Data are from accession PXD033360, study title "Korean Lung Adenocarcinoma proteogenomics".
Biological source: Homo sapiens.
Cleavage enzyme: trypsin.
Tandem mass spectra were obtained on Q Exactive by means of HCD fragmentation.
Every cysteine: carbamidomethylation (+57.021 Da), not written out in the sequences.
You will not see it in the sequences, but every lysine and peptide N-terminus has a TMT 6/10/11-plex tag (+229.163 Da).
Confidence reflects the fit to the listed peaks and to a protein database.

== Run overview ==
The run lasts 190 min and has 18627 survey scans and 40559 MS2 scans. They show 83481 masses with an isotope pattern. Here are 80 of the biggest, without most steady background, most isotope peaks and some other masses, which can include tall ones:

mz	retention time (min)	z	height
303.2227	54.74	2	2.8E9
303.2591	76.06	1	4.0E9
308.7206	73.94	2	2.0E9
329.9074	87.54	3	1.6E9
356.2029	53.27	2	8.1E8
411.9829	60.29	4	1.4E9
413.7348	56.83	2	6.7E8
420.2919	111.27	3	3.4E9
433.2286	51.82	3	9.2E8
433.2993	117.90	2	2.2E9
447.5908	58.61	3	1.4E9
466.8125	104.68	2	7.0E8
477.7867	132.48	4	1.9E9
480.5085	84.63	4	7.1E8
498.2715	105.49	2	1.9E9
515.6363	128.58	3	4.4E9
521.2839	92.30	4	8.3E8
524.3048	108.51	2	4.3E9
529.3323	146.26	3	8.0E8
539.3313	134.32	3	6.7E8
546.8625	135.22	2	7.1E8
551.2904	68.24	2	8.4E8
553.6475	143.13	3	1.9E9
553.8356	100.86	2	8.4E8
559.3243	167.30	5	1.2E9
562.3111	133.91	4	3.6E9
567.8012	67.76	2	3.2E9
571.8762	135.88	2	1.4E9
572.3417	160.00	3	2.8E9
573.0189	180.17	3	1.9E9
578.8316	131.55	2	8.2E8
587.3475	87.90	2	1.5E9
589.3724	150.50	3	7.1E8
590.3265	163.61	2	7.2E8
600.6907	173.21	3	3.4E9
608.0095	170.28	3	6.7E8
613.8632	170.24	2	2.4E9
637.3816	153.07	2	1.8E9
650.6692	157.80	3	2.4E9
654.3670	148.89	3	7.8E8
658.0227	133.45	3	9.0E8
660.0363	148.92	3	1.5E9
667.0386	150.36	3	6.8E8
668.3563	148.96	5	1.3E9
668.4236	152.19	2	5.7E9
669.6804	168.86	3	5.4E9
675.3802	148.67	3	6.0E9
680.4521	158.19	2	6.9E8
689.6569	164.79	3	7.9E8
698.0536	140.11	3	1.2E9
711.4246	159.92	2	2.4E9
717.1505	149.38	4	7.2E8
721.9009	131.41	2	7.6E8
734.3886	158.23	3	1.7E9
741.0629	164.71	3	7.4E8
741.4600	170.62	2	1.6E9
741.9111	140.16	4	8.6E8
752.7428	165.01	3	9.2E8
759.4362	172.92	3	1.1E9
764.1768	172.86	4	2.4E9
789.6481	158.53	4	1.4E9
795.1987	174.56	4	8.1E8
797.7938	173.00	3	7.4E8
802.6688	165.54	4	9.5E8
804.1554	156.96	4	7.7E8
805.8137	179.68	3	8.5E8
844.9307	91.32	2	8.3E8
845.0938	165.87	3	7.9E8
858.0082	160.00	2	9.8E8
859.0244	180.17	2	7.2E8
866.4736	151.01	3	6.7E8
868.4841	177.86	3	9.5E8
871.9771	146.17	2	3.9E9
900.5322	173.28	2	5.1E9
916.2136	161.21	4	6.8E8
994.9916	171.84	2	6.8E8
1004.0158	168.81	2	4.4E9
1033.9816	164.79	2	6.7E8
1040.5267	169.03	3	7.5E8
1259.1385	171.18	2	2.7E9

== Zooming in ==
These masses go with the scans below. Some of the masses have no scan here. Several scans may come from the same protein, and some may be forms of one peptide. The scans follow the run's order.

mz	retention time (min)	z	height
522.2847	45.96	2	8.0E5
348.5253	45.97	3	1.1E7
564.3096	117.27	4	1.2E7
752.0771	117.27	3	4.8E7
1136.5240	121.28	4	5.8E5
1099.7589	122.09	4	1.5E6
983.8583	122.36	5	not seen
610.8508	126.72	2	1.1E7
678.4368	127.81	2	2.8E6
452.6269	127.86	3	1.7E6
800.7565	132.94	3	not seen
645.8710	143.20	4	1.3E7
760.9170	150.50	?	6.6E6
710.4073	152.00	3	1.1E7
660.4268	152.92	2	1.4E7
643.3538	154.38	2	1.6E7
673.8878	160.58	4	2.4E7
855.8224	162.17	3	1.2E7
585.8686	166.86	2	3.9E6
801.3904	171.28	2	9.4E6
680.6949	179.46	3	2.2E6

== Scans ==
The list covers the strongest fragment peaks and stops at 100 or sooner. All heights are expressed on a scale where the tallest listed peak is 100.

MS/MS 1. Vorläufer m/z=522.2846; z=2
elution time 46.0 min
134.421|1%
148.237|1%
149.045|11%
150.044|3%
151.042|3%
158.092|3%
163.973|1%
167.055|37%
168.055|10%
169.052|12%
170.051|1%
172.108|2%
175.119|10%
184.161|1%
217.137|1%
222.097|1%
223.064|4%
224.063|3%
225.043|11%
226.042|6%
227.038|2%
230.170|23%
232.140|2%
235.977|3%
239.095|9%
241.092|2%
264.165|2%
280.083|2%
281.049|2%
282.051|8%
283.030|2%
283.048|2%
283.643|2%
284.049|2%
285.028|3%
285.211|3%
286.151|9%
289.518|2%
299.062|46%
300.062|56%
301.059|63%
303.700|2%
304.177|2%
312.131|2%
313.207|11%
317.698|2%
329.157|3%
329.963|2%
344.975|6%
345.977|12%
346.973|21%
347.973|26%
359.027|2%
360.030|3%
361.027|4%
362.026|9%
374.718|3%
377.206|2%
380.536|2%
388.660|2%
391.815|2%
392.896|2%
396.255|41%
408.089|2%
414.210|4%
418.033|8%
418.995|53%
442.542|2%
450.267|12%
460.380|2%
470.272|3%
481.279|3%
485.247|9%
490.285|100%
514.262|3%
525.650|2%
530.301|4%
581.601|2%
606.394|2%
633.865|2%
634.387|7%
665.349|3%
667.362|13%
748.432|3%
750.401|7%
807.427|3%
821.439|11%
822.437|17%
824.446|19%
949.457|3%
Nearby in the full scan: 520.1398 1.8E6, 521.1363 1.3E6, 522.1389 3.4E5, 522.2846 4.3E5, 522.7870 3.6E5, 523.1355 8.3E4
Shortlist:
- M(ox)HAINGR (highly likely, 90%)
Protein: Ceruloplasmin (CP, P00450)
Ions assigned: 158.092 -> y1-NH3 | 175.119 -> y1 | 230.170 -> whole tag | 232.140 -> y2 | 329.157 -> y3-NH3 | 377.206 -> b1 | 450.267 -> b2-CH4SO | 490.285 -> precursor-CH4SO++ | 514.262 -> b2 | 530.301 -> y5 | 634.387 -> b4-CH4SO | 667.362 -> y6 | 748.432 -> b5-CH4SO

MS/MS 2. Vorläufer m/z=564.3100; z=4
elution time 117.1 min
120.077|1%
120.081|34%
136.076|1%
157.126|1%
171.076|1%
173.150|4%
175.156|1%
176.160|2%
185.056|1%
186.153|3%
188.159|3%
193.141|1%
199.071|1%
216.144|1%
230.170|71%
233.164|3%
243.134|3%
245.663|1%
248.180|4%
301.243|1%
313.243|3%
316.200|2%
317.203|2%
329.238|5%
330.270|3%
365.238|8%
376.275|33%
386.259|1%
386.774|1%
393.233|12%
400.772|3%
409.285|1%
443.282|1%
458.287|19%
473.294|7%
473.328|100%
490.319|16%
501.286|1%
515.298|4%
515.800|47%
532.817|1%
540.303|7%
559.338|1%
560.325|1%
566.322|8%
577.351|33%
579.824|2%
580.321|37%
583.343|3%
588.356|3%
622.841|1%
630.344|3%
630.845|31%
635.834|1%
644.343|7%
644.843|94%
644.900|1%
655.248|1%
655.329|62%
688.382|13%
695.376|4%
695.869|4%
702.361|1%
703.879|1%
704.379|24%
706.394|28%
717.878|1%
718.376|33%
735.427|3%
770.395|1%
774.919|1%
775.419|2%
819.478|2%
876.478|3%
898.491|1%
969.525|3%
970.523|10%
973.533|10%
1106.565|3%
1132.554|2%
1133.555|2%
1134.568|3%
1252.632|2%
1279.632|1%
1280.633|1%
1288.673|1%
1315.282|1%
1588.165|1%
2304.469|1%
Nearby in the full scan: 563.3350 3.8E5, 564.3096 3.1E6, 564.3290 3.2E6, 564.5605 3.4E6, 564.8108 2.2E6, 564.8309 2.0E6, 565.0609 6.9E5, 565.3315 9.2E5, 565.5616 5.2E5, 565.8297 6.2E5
Shortlist:
- VNKDDEEFIESNK (almost certain, 99%)
Protein: Ceruloplasmin (CP, P00450)
Ions assigned: 120.081 -> imm(F) | 230.170 -> whole tag | 243.134 -> int(IE) | 245.663 -> y2++ | 301.243 -> a1 | 329.238 -> b1 | 376.275 -> y1 | 400.772 -> b3++ | 443.282 -> b2 | 458.287 -> b4++ | 473.294 -> y2-NH3 | 490.319 -> y2 | 515.800 -> b5++ | 559.338 -> y3-H2O | 560.325 -> y3-NH3 | 577.351 -> y3 | 580.321 -> b6++ | 635.834 -> b7-H2O++ | 644.843 -> b7++ | 688.382 -> y4-H2O | 702.361 -> int(NKDD) | 706.394 -> y4 | 718.376 -> b8++ | 774.919 -> b9++ | 775.419 -> b9++ isotope | 819.478 -> y5 | 1288.673 -> b7

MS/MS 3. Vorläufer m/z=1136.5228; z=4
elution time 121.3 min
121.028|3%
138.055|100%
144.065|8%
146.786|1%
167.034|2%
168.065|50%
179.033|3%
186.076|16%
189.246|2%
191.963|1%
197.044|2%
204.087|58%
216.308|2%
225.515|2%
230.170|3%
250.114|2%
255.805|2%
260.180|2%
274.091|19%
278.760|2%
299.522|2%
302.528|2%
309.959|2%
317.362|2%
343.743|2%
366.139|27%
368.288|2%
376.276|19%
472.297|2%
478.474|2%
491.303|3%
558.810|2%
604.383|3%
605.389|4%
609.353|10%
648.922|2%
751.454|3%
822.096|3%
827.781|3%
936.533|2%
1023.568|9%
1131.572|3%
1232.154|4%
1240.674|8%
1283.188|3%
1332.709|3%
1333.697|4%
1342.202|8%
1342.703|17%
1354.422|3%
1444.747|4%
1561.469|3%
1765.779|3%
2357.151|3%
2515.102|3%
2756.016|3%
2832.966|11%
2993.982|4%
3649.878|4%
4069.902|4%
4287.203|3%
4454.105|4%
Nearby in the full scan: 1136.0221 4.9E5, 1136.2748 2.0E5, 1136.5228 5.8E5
Shortlist:
- ELHHLQEQNVSNAFLDK plus an N-glycan near 2061 Da; its composition is open, taking the precursor as the M+2 isotope peak (highly likely, 90%)
Protein: Ceruloplasmin (CP, P00450)
Ions assigned: 138.055 -> HexNAc fragment oxonium | 144.065 -> HexNAc fragment oxonium | 168.065 -> HexNAc-2H2O oxonium | 186.076 -> HexNAc-H2O oxonium | 204.087 -> HexNAc oxonium | 230.170 -> whole tag | 366.139 -> HexHexNAc oxonium | 376.276 -> y1 | 472.297 -> b2 | 491.303 -> y2 | 558.810 -> b7++ | 604.383 -> y3 | 609.353 -> b3 | 751.454 -> y4 | 936.533 -> y6 | 1023.568 -> y7 | 1240.674 -> Y0++ | 1342.202 -> Y1++ | 1342.703 -> Y1++ isotope

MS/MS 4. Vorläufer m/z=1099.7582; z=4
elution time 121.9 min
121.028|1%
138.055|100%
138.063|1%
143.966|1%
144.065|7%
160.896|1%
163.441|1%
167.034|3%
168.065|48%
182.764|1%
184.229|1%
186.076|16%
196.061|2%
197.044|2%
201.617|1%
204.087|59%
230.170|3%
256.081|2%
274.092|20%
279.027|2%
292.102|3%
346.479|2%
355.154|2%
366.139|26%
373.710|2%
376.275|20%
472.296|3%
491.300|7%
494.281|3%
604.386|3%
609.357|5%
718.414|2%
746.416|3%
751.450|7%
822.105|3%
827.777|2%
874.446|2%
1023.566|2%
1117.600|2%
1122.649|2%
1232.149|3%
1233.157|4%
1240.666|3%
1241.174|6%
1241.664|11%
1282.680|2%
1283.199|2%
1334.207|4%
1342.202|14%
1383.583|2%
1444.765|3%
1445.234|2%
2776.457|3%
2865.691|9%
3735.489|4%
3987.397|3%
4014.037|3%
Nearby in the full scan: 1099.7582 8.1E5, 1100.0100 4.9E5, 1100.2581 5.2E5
Shortlist:
- ELHHLQEQN(HexNAc4Hex5NeuAc1)VSNAFLDK as its M+2 isotope (highly likely, 90%)
Protein: Ceruloplasmin (CP, P00450)
Ions assigned: 138.055 -> HexNAc fragment oxonium | 144.065 -> HexNAc fragment oxonium | 168.065 -> HexNAc-2H2O oxonium | 186.076 -> HexNAc-H2O oxonium | 204.087 -> HexNAc oxonium | 230.170 -> whole tag | 274.092 -> NeuAc-H2O oxonium | 292.102 -> NeuAc oxonium | 366.139 -> HexHexNAc oxonium | 373.710 -> b4++ | 376.275 -> y1 | 472.296 -> b2 | 491.300 -> y2 | 494.281 -> b6++ | 604.386 -> y3 | 609.357 -> b3 | 718.414 -> a4 | 746.416 -> b4 | 751.450 -> y4 | 1023.566 -> y7 | 1240.666 -> Y0++ | 1241.174 -> Y0++ isotope | 1342.202 -> Y1++

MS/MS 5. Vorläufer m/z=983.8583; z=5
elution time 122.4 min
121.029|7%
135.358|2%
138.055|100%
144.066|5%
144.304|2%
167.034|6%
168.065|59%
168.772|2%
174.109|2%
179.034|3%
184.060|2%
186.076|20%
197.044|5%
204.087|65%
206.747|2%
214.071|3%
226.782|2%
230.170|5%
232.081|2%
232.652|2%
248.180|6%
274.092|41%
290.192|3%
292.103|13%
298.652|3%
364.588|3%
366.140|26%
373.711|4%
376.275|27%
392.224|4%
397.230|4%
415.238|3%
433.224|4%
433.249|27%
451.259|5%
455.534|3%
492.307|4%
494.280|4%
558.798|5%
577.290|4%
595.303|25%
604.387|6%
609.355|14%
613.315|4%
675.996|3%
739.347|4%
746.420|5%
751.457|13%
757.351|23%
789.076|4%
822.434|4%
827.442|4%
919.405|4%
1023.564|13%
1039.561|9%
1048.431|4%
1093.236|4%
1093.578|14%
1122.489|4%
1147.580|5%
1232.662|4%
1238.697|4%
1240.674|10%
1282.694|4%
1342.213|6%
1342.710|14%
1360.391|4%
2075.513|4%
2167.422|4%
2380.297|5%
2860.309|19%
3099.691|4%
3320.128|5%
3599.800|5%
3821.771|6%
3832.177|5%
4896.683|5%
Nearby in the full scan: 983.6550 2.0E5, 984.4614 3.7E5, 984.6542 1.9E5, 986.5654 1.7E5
Shortlist:
- ELHHLQEQNVSNAFLDK plus an N-glycan near 2434 Da; its composition is open, taking the precursor as the M+1 isotope peak (highly likely, 90%)
Protein: Ceruloplasmin (CP, P00450)
Ions assigned: 138.055 -> HexNAc fragment oxonium | 144.066 -> HexNAc fragment oxonium | 168.065 -> HexNAc-2H2O oxonium | 186.076 -> HexNAc-H2O oxonium | 204.087 -> HexNAc oxonium | 230.170 -> whole tag | 274.092 -> NeuAc-H2O oxonium | 292.103 -> NeuAc oxonium | 366.140 -> HexHexNAc oxonium | 373.711 -> b4++ | 376.275 -> y1 | 494.280 -> b6++ | 558.798 -> b7++ | 577.290 -> b13+++ | 604.387 -> y3 | 609.355 -> b3 | 746.420 -> b4 | 751.457 -> y4 | 827.442 -> Y0+++ | 1023.564 -> y7 | 1240.674 -> Y0++ | 1342.213 -> Y1++ | 1342.710 -> Y1++ isotope

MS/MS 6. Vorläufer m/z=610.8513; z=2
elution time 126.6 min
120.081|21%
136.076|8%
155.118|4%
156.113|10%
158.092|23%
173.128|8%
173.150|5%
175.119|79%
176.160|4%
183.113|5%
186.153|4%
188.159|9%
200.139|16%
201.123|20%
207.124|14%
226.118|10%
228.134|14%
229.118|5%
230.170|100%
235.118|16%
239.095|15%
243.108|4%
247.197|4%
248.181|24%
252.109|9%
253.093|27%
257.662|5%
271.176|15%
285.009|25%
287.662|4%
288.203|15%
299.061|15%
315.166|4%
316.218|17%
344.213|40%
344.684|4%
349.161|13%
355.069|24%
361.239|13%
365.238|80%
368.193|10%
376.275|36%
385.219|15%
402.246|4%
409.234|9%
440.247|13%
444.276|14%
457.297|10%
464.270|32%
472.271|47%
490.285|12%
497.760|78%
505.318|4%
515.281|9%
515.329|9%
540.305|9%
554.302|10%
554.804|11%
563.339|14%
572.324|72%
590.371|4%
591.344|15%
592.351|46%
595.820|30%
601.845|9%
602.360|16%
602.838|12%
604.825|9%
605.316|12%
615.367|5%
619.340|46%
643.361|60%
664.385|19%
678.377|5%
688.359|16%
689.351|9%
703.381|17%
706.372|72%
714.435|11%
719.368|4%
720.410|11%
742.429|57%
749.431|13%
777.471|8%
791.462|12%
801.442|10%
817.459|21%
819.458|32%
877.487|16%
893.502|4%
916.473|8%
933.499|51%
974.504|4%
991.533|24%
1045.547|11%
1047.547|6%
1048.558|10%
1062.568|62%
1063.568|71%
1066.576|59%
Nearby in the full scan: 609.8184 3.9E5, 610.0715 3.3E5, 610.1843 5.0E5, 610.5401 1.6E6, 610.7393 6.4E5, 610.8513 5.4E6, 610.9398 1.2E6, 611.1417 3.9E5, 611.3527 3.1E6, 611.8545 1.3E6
Shortlist:
- NQFSLNLR (almost certain, 99%)
Protein: Immunoglobulin delta heavy chain (P0DOX3)
Ions assigned: 120.081 -> imm(F) | 158.092 -> y1-NH3 | 175.119 -> y1 | 230.170 -> whole tag | 271.176 -> y2-NH3 | 288.203 -> y2 | 315.166 -> int(SLN) | 316.218 -> a1 | 344.213 -> b1 | 385.219 -> y3-NH3 | 402.246 -> y3 | 444.276 -> a2 | 472.271 -> b2 | 515.329 -> y4 | 591.344 -> a3 | 601.845 -> precursor-H2O++ | 602.360 -> y5 | 619.340 -> b3 | 678.377 -> a4 | 688.359 -> b4-H2O | 689.351 -> b4-NH3 | 706.372 -> b4 | 749.431 -> y6 | 791.462 -> a5 | 801.442 -> b5-H2O | 819.458 -> b5 | 877.487 -> y7 | 916.473 -> b6-NH3 | 933.499 -> b6

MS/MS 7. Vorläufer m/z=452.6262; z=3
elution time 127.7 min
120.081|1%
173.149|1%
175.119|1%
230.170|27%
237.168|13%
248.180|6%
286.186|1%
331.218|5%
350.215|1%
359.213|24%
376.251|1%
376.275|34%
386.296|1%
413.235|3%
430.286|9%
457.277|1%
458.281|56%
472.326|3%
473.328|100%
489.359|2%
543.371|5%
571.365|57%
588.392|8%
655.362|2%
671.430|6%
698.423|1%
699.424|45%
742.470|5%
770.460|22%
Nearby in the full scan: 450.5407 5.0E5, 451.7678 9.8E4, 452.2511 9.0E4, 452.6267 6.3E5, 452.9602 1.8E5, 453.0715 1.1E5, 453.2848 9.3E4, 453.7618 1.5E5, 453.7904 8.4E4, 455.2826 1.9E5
Shortlist:
- EVIQALPK (almost certain, 99%)
Protein: Symplekin (SYMPK, Q92797)
Ions assigned: 230.170 -> whole tag | 237.168 -> y2++ | 331.218 -> a1 | 359.213 -> b1 | 376.275 -> y1 | 430.286 -> a2 | 458.281 -> b2 | 473.328 -> y2 | 543.371 -> a3 | 571.365 -> b3 | 671.430 -> a4 | 699.424 -> b4 | 742.470 -> a5 | 770.460 -> b5

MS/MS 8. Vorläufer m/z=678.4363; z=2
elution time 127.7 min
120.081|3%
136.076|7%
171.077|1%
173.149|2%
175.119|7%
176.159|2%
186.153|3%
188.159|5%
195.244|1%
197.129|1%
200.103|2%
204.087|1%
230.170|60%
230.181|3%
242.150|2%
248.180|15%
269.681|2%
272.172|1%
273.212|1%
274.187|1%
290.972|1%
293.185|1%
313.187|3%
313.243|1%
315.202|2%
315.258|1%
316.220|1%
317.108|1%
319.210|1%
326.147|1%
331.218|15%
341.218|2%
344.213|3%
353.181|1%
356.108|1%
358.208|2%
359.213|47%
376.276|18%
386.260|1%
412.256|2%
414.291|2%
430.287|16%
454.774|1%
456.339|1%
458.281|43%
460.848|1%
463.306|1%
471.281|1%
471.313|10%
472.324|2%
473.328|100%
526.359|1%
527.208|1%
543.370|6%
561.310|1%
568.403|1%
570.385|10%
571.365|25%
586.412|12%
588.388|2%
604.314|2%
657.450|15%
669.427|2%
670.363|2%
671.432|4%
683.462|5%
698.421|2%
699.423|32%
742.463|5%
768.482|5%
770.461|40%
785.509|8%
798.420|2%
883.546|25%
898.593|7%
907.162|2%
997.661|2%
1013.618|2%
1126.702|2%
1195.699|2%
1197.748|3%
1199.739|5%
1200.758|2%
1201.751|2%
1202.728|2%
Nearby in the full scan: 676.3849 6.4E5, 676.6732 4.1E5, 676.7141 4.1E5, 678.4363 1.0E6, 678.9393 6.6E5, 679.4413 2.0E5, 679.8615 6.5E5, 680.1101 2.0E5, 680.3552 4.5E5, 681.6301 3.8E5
The same neutral mass as scan 7, at another charge and at about the same time. Shared peaks include that scan's b1, b2, b3, b4, b5, y1 and y2.
Shortlist:
- EVIQALPK (almost certain, 99%)
Protein: Symplekin (SYMPK, Q92797)
Ions assigned: 200.103 -> int(QA) | 230.170 -> whole tag | 242.150 -> int(IQ) | 313.187 -> int(IQA) | 331.218 -> a1 | 341.218 -> int(VIQ) | 359.213 -> b1 | 376.276 -> y1 | 412.256 -> int(VIQA) | 430.287 -> a2 | 458.281 -> b2 | 473.328 -> y2 | 543.370 -> a3 | 568.403 -> y3-H2O | 571.365 -> b3 | 586.412 -> y3 | 657.450 -> y4 | 669.427 -> precursor-H2O++ | 671.432 -> a4 | 699.423 -> b4 | 742.463 -> a5 | 768.482 -> y5-NH3 | 770.461 -> b5 | 785.509 -> y5 | 883.546 -> b6 | 898.593 -> y6 | 997.661 -> y7

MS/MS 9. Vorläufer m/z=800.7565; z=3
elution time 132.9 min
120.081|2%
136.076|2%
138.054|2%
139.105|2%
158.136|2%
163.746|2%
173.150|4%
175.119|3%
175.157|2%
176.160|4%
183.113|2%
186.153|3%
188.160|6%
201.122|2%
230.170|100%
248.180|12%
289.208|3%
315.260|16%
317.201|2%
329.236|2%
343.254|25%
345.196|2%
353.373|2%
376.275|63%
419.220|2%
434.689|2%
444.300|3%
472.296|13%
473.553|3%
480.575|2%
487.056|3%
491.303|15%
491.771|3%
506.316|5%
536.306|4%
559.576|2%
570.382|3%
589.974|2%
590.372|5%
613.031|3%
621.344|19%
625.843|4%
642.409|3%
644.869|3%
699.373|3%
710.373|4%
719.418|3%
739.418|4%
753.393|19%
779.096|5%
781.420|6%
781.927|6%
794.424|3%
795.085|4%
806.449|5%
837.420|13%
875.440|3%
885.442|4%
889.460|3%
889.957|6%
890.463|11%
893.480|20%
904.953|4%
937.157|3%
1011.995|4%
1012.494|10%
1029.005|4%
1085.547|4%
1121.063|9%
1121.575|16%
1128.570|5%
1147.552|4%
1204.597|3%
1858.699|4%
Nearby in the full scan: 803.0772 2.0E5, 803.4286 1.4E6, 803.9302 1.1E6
Shortlist:
- LYDTDRNGILDSSEVDK as its M+2 isotope (almost certain, 99%)
Protein: Diacylglycerol kinase alpha (DGKA, P23743)
Ions assigned: 136.076 -> imm(Y) | 230.170 -> whole tag | 315.260 -> a1 | 343.254 -> b1 | 376.275 -> y1 | 491.303 -> y2 | 506.316 -> b2 | 590.372 -> y3 | 621.344 -> b3 | 719.418 -> y4 | 753.393 -> b11++ | 781.420 -> y12++ | 781.927 -> y12++ isotope | 806.449 -> y5 | 837.420 -> b5 | 889.460 -> y14++ | 889.957 -> y14++ isotope | 890.463 -> y14++ 2nd isotope | 893.480 -> y6 | 904.953 -> b14++ | 1011.995 -> b16++ | 1012.494 -> b16++ isotope | 1147.552 -> b8-NH3

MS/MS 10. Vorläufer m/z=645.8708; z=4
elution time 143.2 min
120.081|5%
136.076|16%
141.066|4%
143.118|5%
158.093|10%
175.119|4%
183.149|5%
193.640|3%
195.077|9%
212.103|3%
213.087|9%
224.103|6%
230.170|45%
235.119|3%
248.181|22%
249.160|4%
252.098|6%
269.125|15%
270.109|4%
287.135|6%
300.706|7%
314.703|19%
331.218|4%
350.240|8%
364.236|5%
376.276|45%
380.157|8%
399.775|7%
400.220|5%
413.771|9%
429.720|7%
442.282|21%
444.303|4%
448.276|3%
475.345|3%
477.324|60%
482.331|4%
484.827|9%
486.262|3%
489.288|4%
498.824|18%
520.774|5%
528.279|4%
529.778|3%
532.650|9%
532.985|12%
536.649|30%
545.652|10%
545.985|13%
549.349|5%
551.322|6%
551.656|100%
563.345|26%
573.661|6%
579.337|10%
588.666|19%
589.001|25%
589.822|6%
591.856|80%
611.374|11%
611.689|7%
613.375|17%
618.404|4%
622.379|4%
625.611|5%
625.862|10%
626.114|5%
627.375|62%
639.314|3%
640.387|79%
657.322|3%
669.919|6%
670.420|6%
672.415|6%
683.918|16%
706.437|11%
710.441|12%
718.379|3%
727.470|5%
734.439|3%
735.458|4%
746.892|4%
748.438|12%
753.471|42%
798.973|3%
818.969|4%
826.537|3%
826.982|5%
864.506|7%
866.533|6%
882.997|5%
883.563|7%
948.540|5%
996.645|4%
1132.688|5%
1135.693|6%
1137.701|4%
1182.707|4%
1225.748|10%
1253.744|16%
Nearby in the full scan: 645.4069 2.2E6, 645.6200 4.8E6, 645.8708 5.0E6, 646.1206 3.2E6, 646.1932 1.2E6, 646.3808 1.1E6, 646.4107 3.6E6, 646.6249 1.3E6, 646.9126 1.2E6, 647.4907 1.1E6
Shortlist:
- RLEVVGLEGAIEM(ox)GQIYTK (highly likely, 90%)
Protein: Diacylglycerol kinase alpha (DGKA, P23743)
Ions assigned: 136.076 -> imm(Y) | 193.640 -> b1++ | 230.170 -> whole tag | 314.703 -> b3++ | 364.236 -> b4++ | 376.276 -> y1 | 413.771 -> b5++ | 442.282 -> b6++ | 477.324 -> y2 | 482.331 -> b2-NH3 | 498.824 -> b7++ | 563.345 -> b8++ | 591.856 -> b9++ | 611.374 -> b3-NH3 | 622.379 -> y3-H2O | 627.375 -> b10++ | 640.387 -> y3 | 683.918 -> b11++ | 710.441 -> b4-NH3 | 727.470 -> b4 | 735.458 -> y4-H2O | 748.438 -> b12++ | 753.471 -> y4 | 826.537 -> b5 | 864.506 -> y5-NH3 | 866.533 -> b6-NH3 | 883.563 -> b6 | 996.645 -> b7 | 1182.707 -> b9 | 1225.748 -> a10 | 1253.744 -> b10

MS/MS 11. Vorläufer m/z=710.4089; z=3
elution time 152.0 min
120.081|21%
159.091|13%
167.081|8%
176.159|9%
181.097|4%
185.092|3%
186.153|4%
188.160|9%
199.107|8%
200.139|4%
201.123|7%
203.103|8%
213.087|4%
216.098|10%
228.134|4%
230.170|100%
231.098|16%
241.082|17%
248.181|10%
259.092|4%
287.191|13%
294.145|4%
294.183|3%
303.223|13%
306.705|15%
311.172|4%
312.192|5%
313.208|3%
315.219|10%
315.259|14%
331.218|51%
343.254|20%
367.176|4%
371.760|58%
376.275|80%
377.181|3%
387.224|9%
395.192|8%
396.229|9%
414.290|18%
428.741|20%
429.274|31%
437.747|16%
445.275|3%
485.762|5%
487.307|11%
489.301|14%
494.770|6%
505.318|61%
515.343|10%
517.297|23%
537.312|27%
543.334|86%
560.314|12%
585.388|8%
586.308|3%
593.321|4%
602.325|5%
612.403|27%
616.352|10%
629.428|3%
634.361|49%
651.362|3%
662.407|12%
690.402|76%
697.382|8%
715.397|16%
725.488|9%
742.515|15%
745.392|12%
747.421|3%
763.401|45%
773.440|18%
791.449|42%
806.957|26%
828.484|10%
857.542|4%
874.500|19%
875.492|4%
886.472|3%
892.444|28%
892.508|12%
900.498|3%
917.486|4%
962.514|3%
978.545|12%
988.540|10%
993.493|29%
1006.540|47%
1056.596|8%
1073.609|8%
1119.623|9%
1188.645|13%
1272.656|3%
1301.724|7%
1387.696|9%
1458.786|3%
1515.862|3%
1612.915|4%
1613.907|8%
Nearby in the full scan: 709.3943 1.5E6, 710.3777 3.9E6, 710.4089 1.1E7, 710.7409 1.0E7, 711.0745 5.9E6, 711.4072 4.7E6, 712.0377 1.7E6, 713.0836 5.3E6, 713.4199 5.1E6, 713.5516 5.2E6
Shortlist:
- TWPTIIDTDDLPRK (highly likely, 90%)
Protein: Disco-interacting protein 2 homolog B (DIP2B, Q9P265)
Ions assigned: 159.091 -> imm(W) | 230.170 -> whole tag | 294.183 -> int(PTI-H2O) | 303.223 -> a1 | 306.705 -> y3-NH3++ | 312.192 -> int(PTI) | 315.219 -> y3++ | 331.218 -> b1 | 371.760 -> y4++ | 376.275 -> y1 | 429.274 -> y5++ | 489.301 -> a2 | 515.343 -> y2-NH3 | 517.297 -> b2 | 537.312 -> y7++ | 586.308 -> y8-NH3++ | 612.403 -> y3-NH3 | 629.428 -> y3 | 651.362 -> y9++ | 697.382 -> b4-H2O | 715.397 -> b4 | 725.488 -> y4-NH3 | 742.515 -> y4 | 806.957 -> y12++ | 828.484 -> b5 | 857.542 -> y5 | 1056.596 -> b7 | 1073.609 -> y7 | 1188.645 -> y8 | 1272.656 -> b9 | 1301.724 -> y9 | 1387.696 -> b10 | 1515.862 -> y11 | 1612.915 -> y12 | 1613.907 -> y12 isotope

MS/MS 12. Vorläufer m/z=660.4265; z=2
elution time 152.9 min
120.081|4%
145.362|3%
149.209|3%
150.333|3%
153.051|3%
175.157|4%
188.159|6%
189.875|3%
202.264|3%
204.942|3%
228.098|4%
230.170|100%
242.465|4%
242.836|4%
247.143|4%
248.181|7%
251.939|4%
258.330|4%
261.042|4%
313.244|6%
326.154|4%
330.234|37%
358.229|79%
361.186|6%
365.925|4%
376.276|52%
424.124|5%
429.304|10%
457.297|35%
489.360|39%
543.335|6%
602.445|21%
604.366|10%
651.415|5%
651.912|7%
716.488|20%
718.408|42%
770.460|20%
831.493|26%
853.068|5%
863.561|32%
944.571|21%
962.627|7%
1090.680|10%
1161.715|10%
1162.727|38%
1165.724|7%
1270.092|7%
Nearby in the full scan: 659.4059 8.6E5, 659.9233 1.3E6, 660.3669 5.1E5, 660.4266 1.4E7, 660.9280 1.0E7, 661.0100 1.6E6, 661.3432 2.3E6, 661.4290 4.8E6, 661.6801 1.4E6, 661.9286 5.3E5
Shortlist:
- QVFNLLK (almost certain, 99%)
Protein: Diacylglycerol kinase alpha (DGKA, P23743)
Ions assigned: 120.081 -> imm(F) | 230.170 -> whole tag | 247.143 -> int(VF) | 330.234 -> a1 | 358.229 -> b1 | 361.186 -> int(VFN) | 376.276 -> y1 | 429.304 -> a2 | 457.297 -> b2 | 489.360 -> y2 | 602.445 -> y3 | 604.366 -> b3 | 651.415 -> precursor-H2O++ | 651.912 -> precursor-NH3++ | 716.488 -> y4 | 718.408 -> b4 | 831.493 -> b5 | 863.561 -> y5 | 944.571 -> b6 | 962.627 -> y6

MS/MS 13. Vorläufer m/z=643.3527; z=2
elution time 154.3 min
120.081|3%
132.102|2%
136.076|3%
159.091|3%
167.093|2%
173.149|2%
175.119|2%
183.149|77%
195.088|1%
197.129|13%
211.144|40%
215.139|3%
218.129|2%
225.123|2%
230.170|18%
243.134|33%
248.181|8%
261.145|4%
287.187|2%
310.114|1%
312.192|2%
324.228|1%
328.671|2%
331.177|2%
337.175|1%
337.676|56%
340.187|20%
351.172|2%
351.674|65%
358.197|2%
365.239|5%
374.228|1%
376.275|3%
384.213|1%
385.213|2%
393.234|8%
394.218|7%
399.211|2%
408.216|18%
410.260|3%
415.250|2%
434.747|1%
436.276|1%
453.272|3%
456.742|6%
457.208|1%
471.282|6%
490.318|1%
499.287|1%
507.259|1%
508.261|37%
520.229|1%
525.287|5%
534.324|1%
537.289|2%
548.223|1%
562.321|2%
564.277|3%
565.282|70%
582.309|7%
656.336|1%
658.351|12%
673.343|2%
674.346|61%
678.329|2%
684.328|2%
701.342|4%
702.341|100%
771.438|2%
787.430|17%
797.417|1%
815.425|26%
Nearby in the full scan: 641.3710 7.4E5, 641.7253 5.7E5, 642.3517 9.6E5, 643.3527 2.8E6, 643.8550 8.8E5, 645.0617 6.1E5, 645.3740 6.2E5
Shortlist:
- YDGHLPIEI (almost certain, 99%)
Protein: Nicotinamide phosphoribosyltransferase (NAMPT, P43490)
Ions assigned: 132.102 -> y1 | 136.076 -> imm(Y) | 167.093 -> int(GH-CO) | 183.149 -> int(LP-CO) | 195.088 -> int(GH) | 211.144 -> int(LP) | 230.170 -> whole tag | 243.134 -> y2-H2O | 261.145 -> y2 | 310.114 -> int(DGH) | 324.228 -> int(LPI) | 340.187 -> int(PIE) | 351.674 -> b4++ | 365.239 -> a1 | 374.228 -> y3 | 393.234 -> b1 | 399.211 -> b5-H2O++ | 408.216 -> b5++ | 453.272 -> y4-H2O | 456.742 -> b6++ | 471.282 -> y4 | 508.261 -> b2 | 537.289 -> a3 | 565.282 -> b3 | 674.346 -> a4 | 684.328 -> b4-H2O | 702.341 -> b4 | 787.430 -> a5 | 797.417 -> b5-H2O | 815.425 -> b5

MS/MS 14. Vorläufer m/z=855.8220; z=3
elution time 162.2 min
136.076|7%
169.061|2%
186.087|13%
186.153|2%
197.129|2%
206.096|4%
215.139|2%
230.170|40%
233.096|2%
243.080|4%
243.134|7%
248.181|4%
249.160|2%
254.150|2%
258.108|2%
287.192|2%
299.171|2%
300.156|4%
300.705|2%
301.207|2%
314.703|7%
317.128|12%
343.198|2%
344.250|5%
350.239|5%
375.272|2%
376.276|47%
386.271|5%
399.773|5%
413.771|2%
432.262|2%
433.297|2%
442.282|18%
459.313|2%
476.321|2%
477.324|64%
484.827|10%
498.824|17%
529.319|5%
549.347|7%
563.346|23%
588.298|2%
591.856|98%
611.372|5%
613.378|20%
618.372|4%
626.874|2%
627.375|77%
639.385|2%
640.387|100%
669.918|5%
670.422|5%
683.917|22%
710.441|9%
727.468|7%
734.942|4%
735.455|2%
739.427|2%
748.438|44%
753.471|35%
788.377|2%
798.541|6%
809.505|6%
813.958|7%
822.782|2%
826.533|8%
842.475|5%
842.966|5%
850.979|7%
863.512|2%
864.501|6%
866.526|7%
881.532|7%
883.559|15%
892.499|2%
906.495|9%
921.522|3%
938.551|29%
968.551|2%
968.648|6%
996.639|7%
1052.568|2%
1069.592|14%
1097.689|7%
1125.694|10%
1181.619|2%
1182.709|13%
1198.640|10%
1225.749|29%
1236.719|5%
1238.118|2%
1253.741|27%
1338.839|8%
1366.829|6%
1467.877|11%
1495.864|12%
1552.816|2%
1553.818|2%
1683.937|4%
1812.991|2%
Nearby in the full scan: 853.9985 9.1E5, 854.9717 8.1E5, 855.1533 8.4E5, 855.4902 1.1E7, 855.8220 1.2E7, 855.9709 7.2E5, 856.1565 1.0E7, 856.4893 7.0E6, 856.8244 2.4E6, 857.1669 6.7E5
Shortlist:
- RLEVVGLEGAIEMGQIYTK as its M+1 isotope (almost certain, 99%)
Protein: Diacylglycerol kinase alpha (DGKA, P23743)
Ions assigned: 136.076 -> imm(Y) | 186.087 -> int(GQ) | 215.139 -> int(LE-CO) | 230.170 -> whole tag | 243.134 -> int(LE) | 258.108 -> int(EGA) | 299.171 -> int(GQI) | 300.156 -> int(GLE) | 314.703 -> b3++ | 317.128 -> int(MGQ) | 376.276 -> y1 | 386.271 -> b1 | 413.771 -> b5++ | 432.262 -> y5-H2O++ | 442.282 -> b6++ | 459.313 -> y2-H2O | 477.324 -> y2 | 498.824 -> b7++ | 563.346 -> b8++ | 591.856 -> b9++ | 611.372 -> b3-NH3 | 618.372 -> b10-H2O++ | 627.375 -> b10++ | 640.387 -> y3 | 683.917 -> b11++ | 710.441 -> b4-NH3 | 727.468 -> b4 | 735.455 -> y4-H2O | 739.427 -> b12-H2O++ | 748.438 -> b12++ | 753.471 -> y4 | 798.541 -> a5 | 809.505 -> b5-NH3 | 813.958 -> b13++ | 826.533 -> b5 | 842.475 -> b14++ | 863.512 -> y5-H2O | 864.501 -> y5-NH3 | 866.526 -> b6-NH3 | 881.532 -> y5 | 883.559 -> b6 | 906.495 -> b15++ | 921.522 -> y6-NH3 | 938.551 -> y6 | 968.648 -> a7 | 996.639 -> b7 | 1052.568 -> y7-NH3 | 1069.592 -> y7 | 1097.689 -> a8 | 1125.694 -> b8 | 1181.619 -> y8-NH3 | 1182.709 -> b9 | 1198.640 -> y8 | 1225.749 -> a10 | 1236.719 -> b10-NH3 | 1253.741 -> b10 | 1338.839 -> a11 | 1366.829 -> b11 | 1467.877 -> a12 | 1495.864 -> b12 | 1683.937 -> b14

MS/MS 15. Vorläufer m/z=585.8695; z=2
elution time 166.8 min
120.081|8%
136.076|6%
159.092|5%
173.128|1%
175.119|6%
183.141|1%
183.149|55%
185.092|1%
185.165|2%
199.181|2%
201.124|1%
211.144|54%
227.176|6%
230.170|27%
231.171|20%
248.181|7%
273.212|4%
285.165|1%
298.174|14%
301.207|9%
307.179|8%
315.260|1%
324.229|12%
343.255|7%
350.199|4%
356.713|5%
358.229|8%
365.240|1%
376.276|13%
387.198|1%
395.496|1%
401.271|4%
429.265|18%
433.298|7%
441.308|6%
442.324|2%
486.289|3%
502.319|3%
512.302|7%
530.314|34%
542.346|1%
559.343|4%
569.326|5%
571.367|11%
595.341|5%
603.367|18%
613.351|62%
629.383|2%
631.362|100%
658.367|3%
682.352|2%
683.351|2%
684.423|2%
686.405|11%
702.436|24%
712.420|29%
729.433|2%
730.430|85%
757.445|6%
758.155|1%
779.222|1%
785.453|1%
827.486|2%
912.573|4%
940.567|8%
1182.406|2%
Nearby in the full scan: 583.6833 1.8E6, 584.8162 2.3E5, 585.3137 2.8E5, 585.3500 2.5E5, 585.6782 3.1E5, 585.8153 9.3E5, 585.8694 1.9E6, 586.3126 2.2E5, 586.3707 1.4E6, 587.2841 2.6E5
Shortlist:
- AGATTVPLLV (almost certain, 99%)
Protein: Diacylglycerol kinase alpha (DGKA, P23743)
Ions assigned: 173.128 -> int(TV-CO) | 183.149 -> int(PL-CO) | 199.181 -> int(LL-CO) | 201.124 -> int(TV) | 211.144 -> int(PL) | 227.176 -> int(LL) | 230.170 -> whole tag | 231.171 -> y2 | 273.212 -> a1 | 298.174 -> int(TVP) | 301.207 -> b1 | 324.229 -> int(PLL) | 358.229 -> b2 | 401.271 -> a3 | 429.265 -> b3 | 441.308 -> y4 | 502.319 -> a4 | 512.302 -> b4-H2O | 530.314 -> b4 | 603.367 -> a5 | 613.351 -> b5-H2O | 631.362 -> b5 | 702.436 -> a6 | 712.420 -> b6-H2O | 730.430 -> b6 | 827.486 -> b7 | 912.573 -> a8 | 940.567 -> b8

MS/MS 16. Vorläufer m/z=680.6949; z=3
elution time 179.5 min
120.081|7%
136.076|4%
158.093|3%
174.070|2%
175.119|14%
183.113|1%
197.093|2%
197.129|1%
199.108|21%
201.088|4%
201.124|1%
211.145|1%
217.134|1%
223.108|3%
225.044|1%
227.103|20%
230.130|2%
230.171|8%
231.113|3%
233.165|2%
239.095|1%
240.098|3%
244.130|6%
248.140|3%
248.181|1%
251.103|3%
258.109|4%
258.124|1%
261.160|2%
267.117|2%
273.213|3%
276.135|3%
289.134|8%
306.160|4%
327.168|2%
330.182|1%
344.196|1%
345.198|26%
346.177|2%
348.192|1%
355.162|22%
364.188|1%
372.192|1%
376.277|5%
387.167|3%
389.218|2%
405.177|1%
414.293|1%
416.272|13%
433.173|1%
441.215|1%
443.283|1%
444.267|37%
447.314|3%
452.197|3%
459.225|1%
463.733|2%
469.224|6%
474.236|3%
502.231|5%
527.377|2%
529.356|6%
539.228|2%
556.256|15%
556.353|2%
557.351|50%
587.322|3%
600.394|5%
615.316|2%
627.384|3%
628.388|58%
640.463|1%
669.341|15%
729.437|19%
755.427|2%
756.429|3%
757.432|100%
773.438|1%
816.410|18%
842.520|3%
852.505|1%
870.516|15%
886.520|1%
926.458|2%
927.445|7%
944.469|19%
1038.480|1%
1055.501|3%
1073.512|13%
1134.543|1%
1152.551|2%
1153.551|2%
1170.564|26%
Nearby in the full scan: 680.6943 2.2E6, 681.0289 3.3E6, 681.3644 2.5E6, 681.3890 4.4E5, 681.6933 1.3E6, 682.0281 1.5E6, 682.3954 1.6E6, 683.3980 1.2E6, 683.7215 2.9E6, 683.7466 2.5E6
Shortlist:
- DVLAEIPEQFLSYMR (almost certain, 99%)
Protein: Copine-8 (CPNE8, Q86YQ8)
Ions assigned: 120.081 -> imm(F) | 136.076 -> imm(Y) | 158.093 -> y1-NH3 | 175.119 -> y1 | 183.113 -> int(LS-H2O) | 199.108 -> int(PE-CO) | 201.088 -> int(AE) | 201.124 -> int(LS) | 211.145 -> int(IP) | 223.108 -> int(SY-CO) | 227.103 -> int(PE) | 230.171 -> whole tag | 233.165 -> int(FL-CO) | 240.098 -> int(EQ-H2O) | 248.140 -> int(QF-CO) | 251.103 -> int(SY) | 258.109 -> int(EQ) | 261.160 -> int(FL) | 276.135 -> int(QF) | 289.134 -> y2-NH3 | 306.160 -> y2 | 330.182 -> int(FLS-H2O) | 345.198 -> b1 | 346.177 -> int(LSY-H2O) | 348.192 -> int(FLS) | 355.162 -> int(PEQ) | 364.188 -> int(LSY) | 387.167 -> int(EQF-H2O) | 389.218 -> int(QFL) | 405.177 -> int(EQF) | 416.272 -> a2 | 444.267 -> b2 | 452.197 -> y3-NH3 | 463.733 -> y7-H2O++ | 469.224 -> y3 | 502.231 -> int(PEQF) | 529.356 -> a3 | 539.228 -> y4-NH3 | 556.256 -> y4 | 557.351 -> b3 | 600.394 -> a4 | 615.316 -> int(PEQFL) | 628.388 -> b4 | 669.341 -> y5 | 729.437 -> a5 | 757.432 -> b5 | 816.410 -> y6 | 842.520 -> a6 | 852.505 -> b6-H2O | 870.516 -> b6 | 926.458 -> y7-H2O | 927.445 -> y7-NH3 | 944.469 -> y7 | 1055.501 -> y8-H2O | 1073.512 -> y8 | 1152.551 -> y9-H2O | 1153.551 -> y9-H2O isotope | 1170.564 -> y9

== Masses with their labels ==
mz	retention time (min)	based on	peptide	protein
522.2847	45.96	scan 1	M(ox)HAINGR	CP
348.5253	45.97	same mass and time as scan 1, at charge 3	M(ox)HAINGR	CP
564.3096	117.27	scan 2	VNKDDEEFIESNK	CP
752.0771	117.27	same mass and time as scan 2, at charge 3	VNKDDEEFIESNK	CP
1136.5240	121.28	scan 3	ELHHLQEQNVSNAFLDK, glycosylated (about 2061 Da of glycan, composition uncertain), taking the precursor as the M+2 isotope peak	CP
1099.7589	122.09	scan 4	ELHHLQEQN(HexNAc4Hex5NeuAc1)VSNAFLDK as its M+2 isotope	CP
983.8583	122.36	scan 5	ELHHLQEQNVSNAFLDK with an N-glycan of about 2434 Da, composition not settled, taking the precursor as the M+1 isotope peak	CP
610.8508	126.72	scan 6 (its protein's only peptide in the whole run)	NQFSLNLR	Immunoglobulin delta heavy chain (P0DOX3) (rests on one peptide)
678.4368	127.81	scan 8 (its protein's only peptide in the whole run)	EVIQALPK	SYMPK (rests on one peptide)
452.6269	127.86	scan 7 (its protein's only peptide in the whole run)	EVIQALPK	SYMPK (rests on one peptide)
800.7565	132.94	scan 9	LYDTDRNGILDSSEVDK as its M+2 isotope	DGKA
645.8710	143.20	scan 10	RLEVVGLEGAIEM(ox)GQIYTK	DGKA
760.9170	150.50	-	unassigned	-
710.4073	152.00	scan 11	TWPTIIDTDDLPRK	DIP2B
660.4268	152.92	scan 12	QVFNLLK	DGKA
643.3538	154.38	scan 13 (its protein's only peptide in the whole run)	YDGHLPIEI	NAMPT (rests on one peptide)
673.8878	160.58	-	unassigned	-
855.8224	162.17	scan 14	RLEVVGLEGAIEMGQIYTK as its M+1 isotope	DGKA
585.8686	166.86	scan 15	AGATTVPLLV	DGKA
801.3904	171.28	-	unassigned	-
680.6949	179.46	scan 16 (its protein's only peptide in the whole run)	DVLAEIPEQFLSYMR	CPNE8 (rests on one peptide)

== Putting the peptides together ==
- Scans 1, 2, 3, 4 and 5: 3 peptides of Ceruloplasmin (CP, P00450). These scans cover residues 754-770 and 945-964 of its 1065 residues.
- Scans 9, 10, 12, 14 and 15: 4 peptides of Diacylglycerol kinase alpha (DGKA, P23743). These scans cover residues 121-137, 183-192, 405-411 and 653-671 of its 735 residues.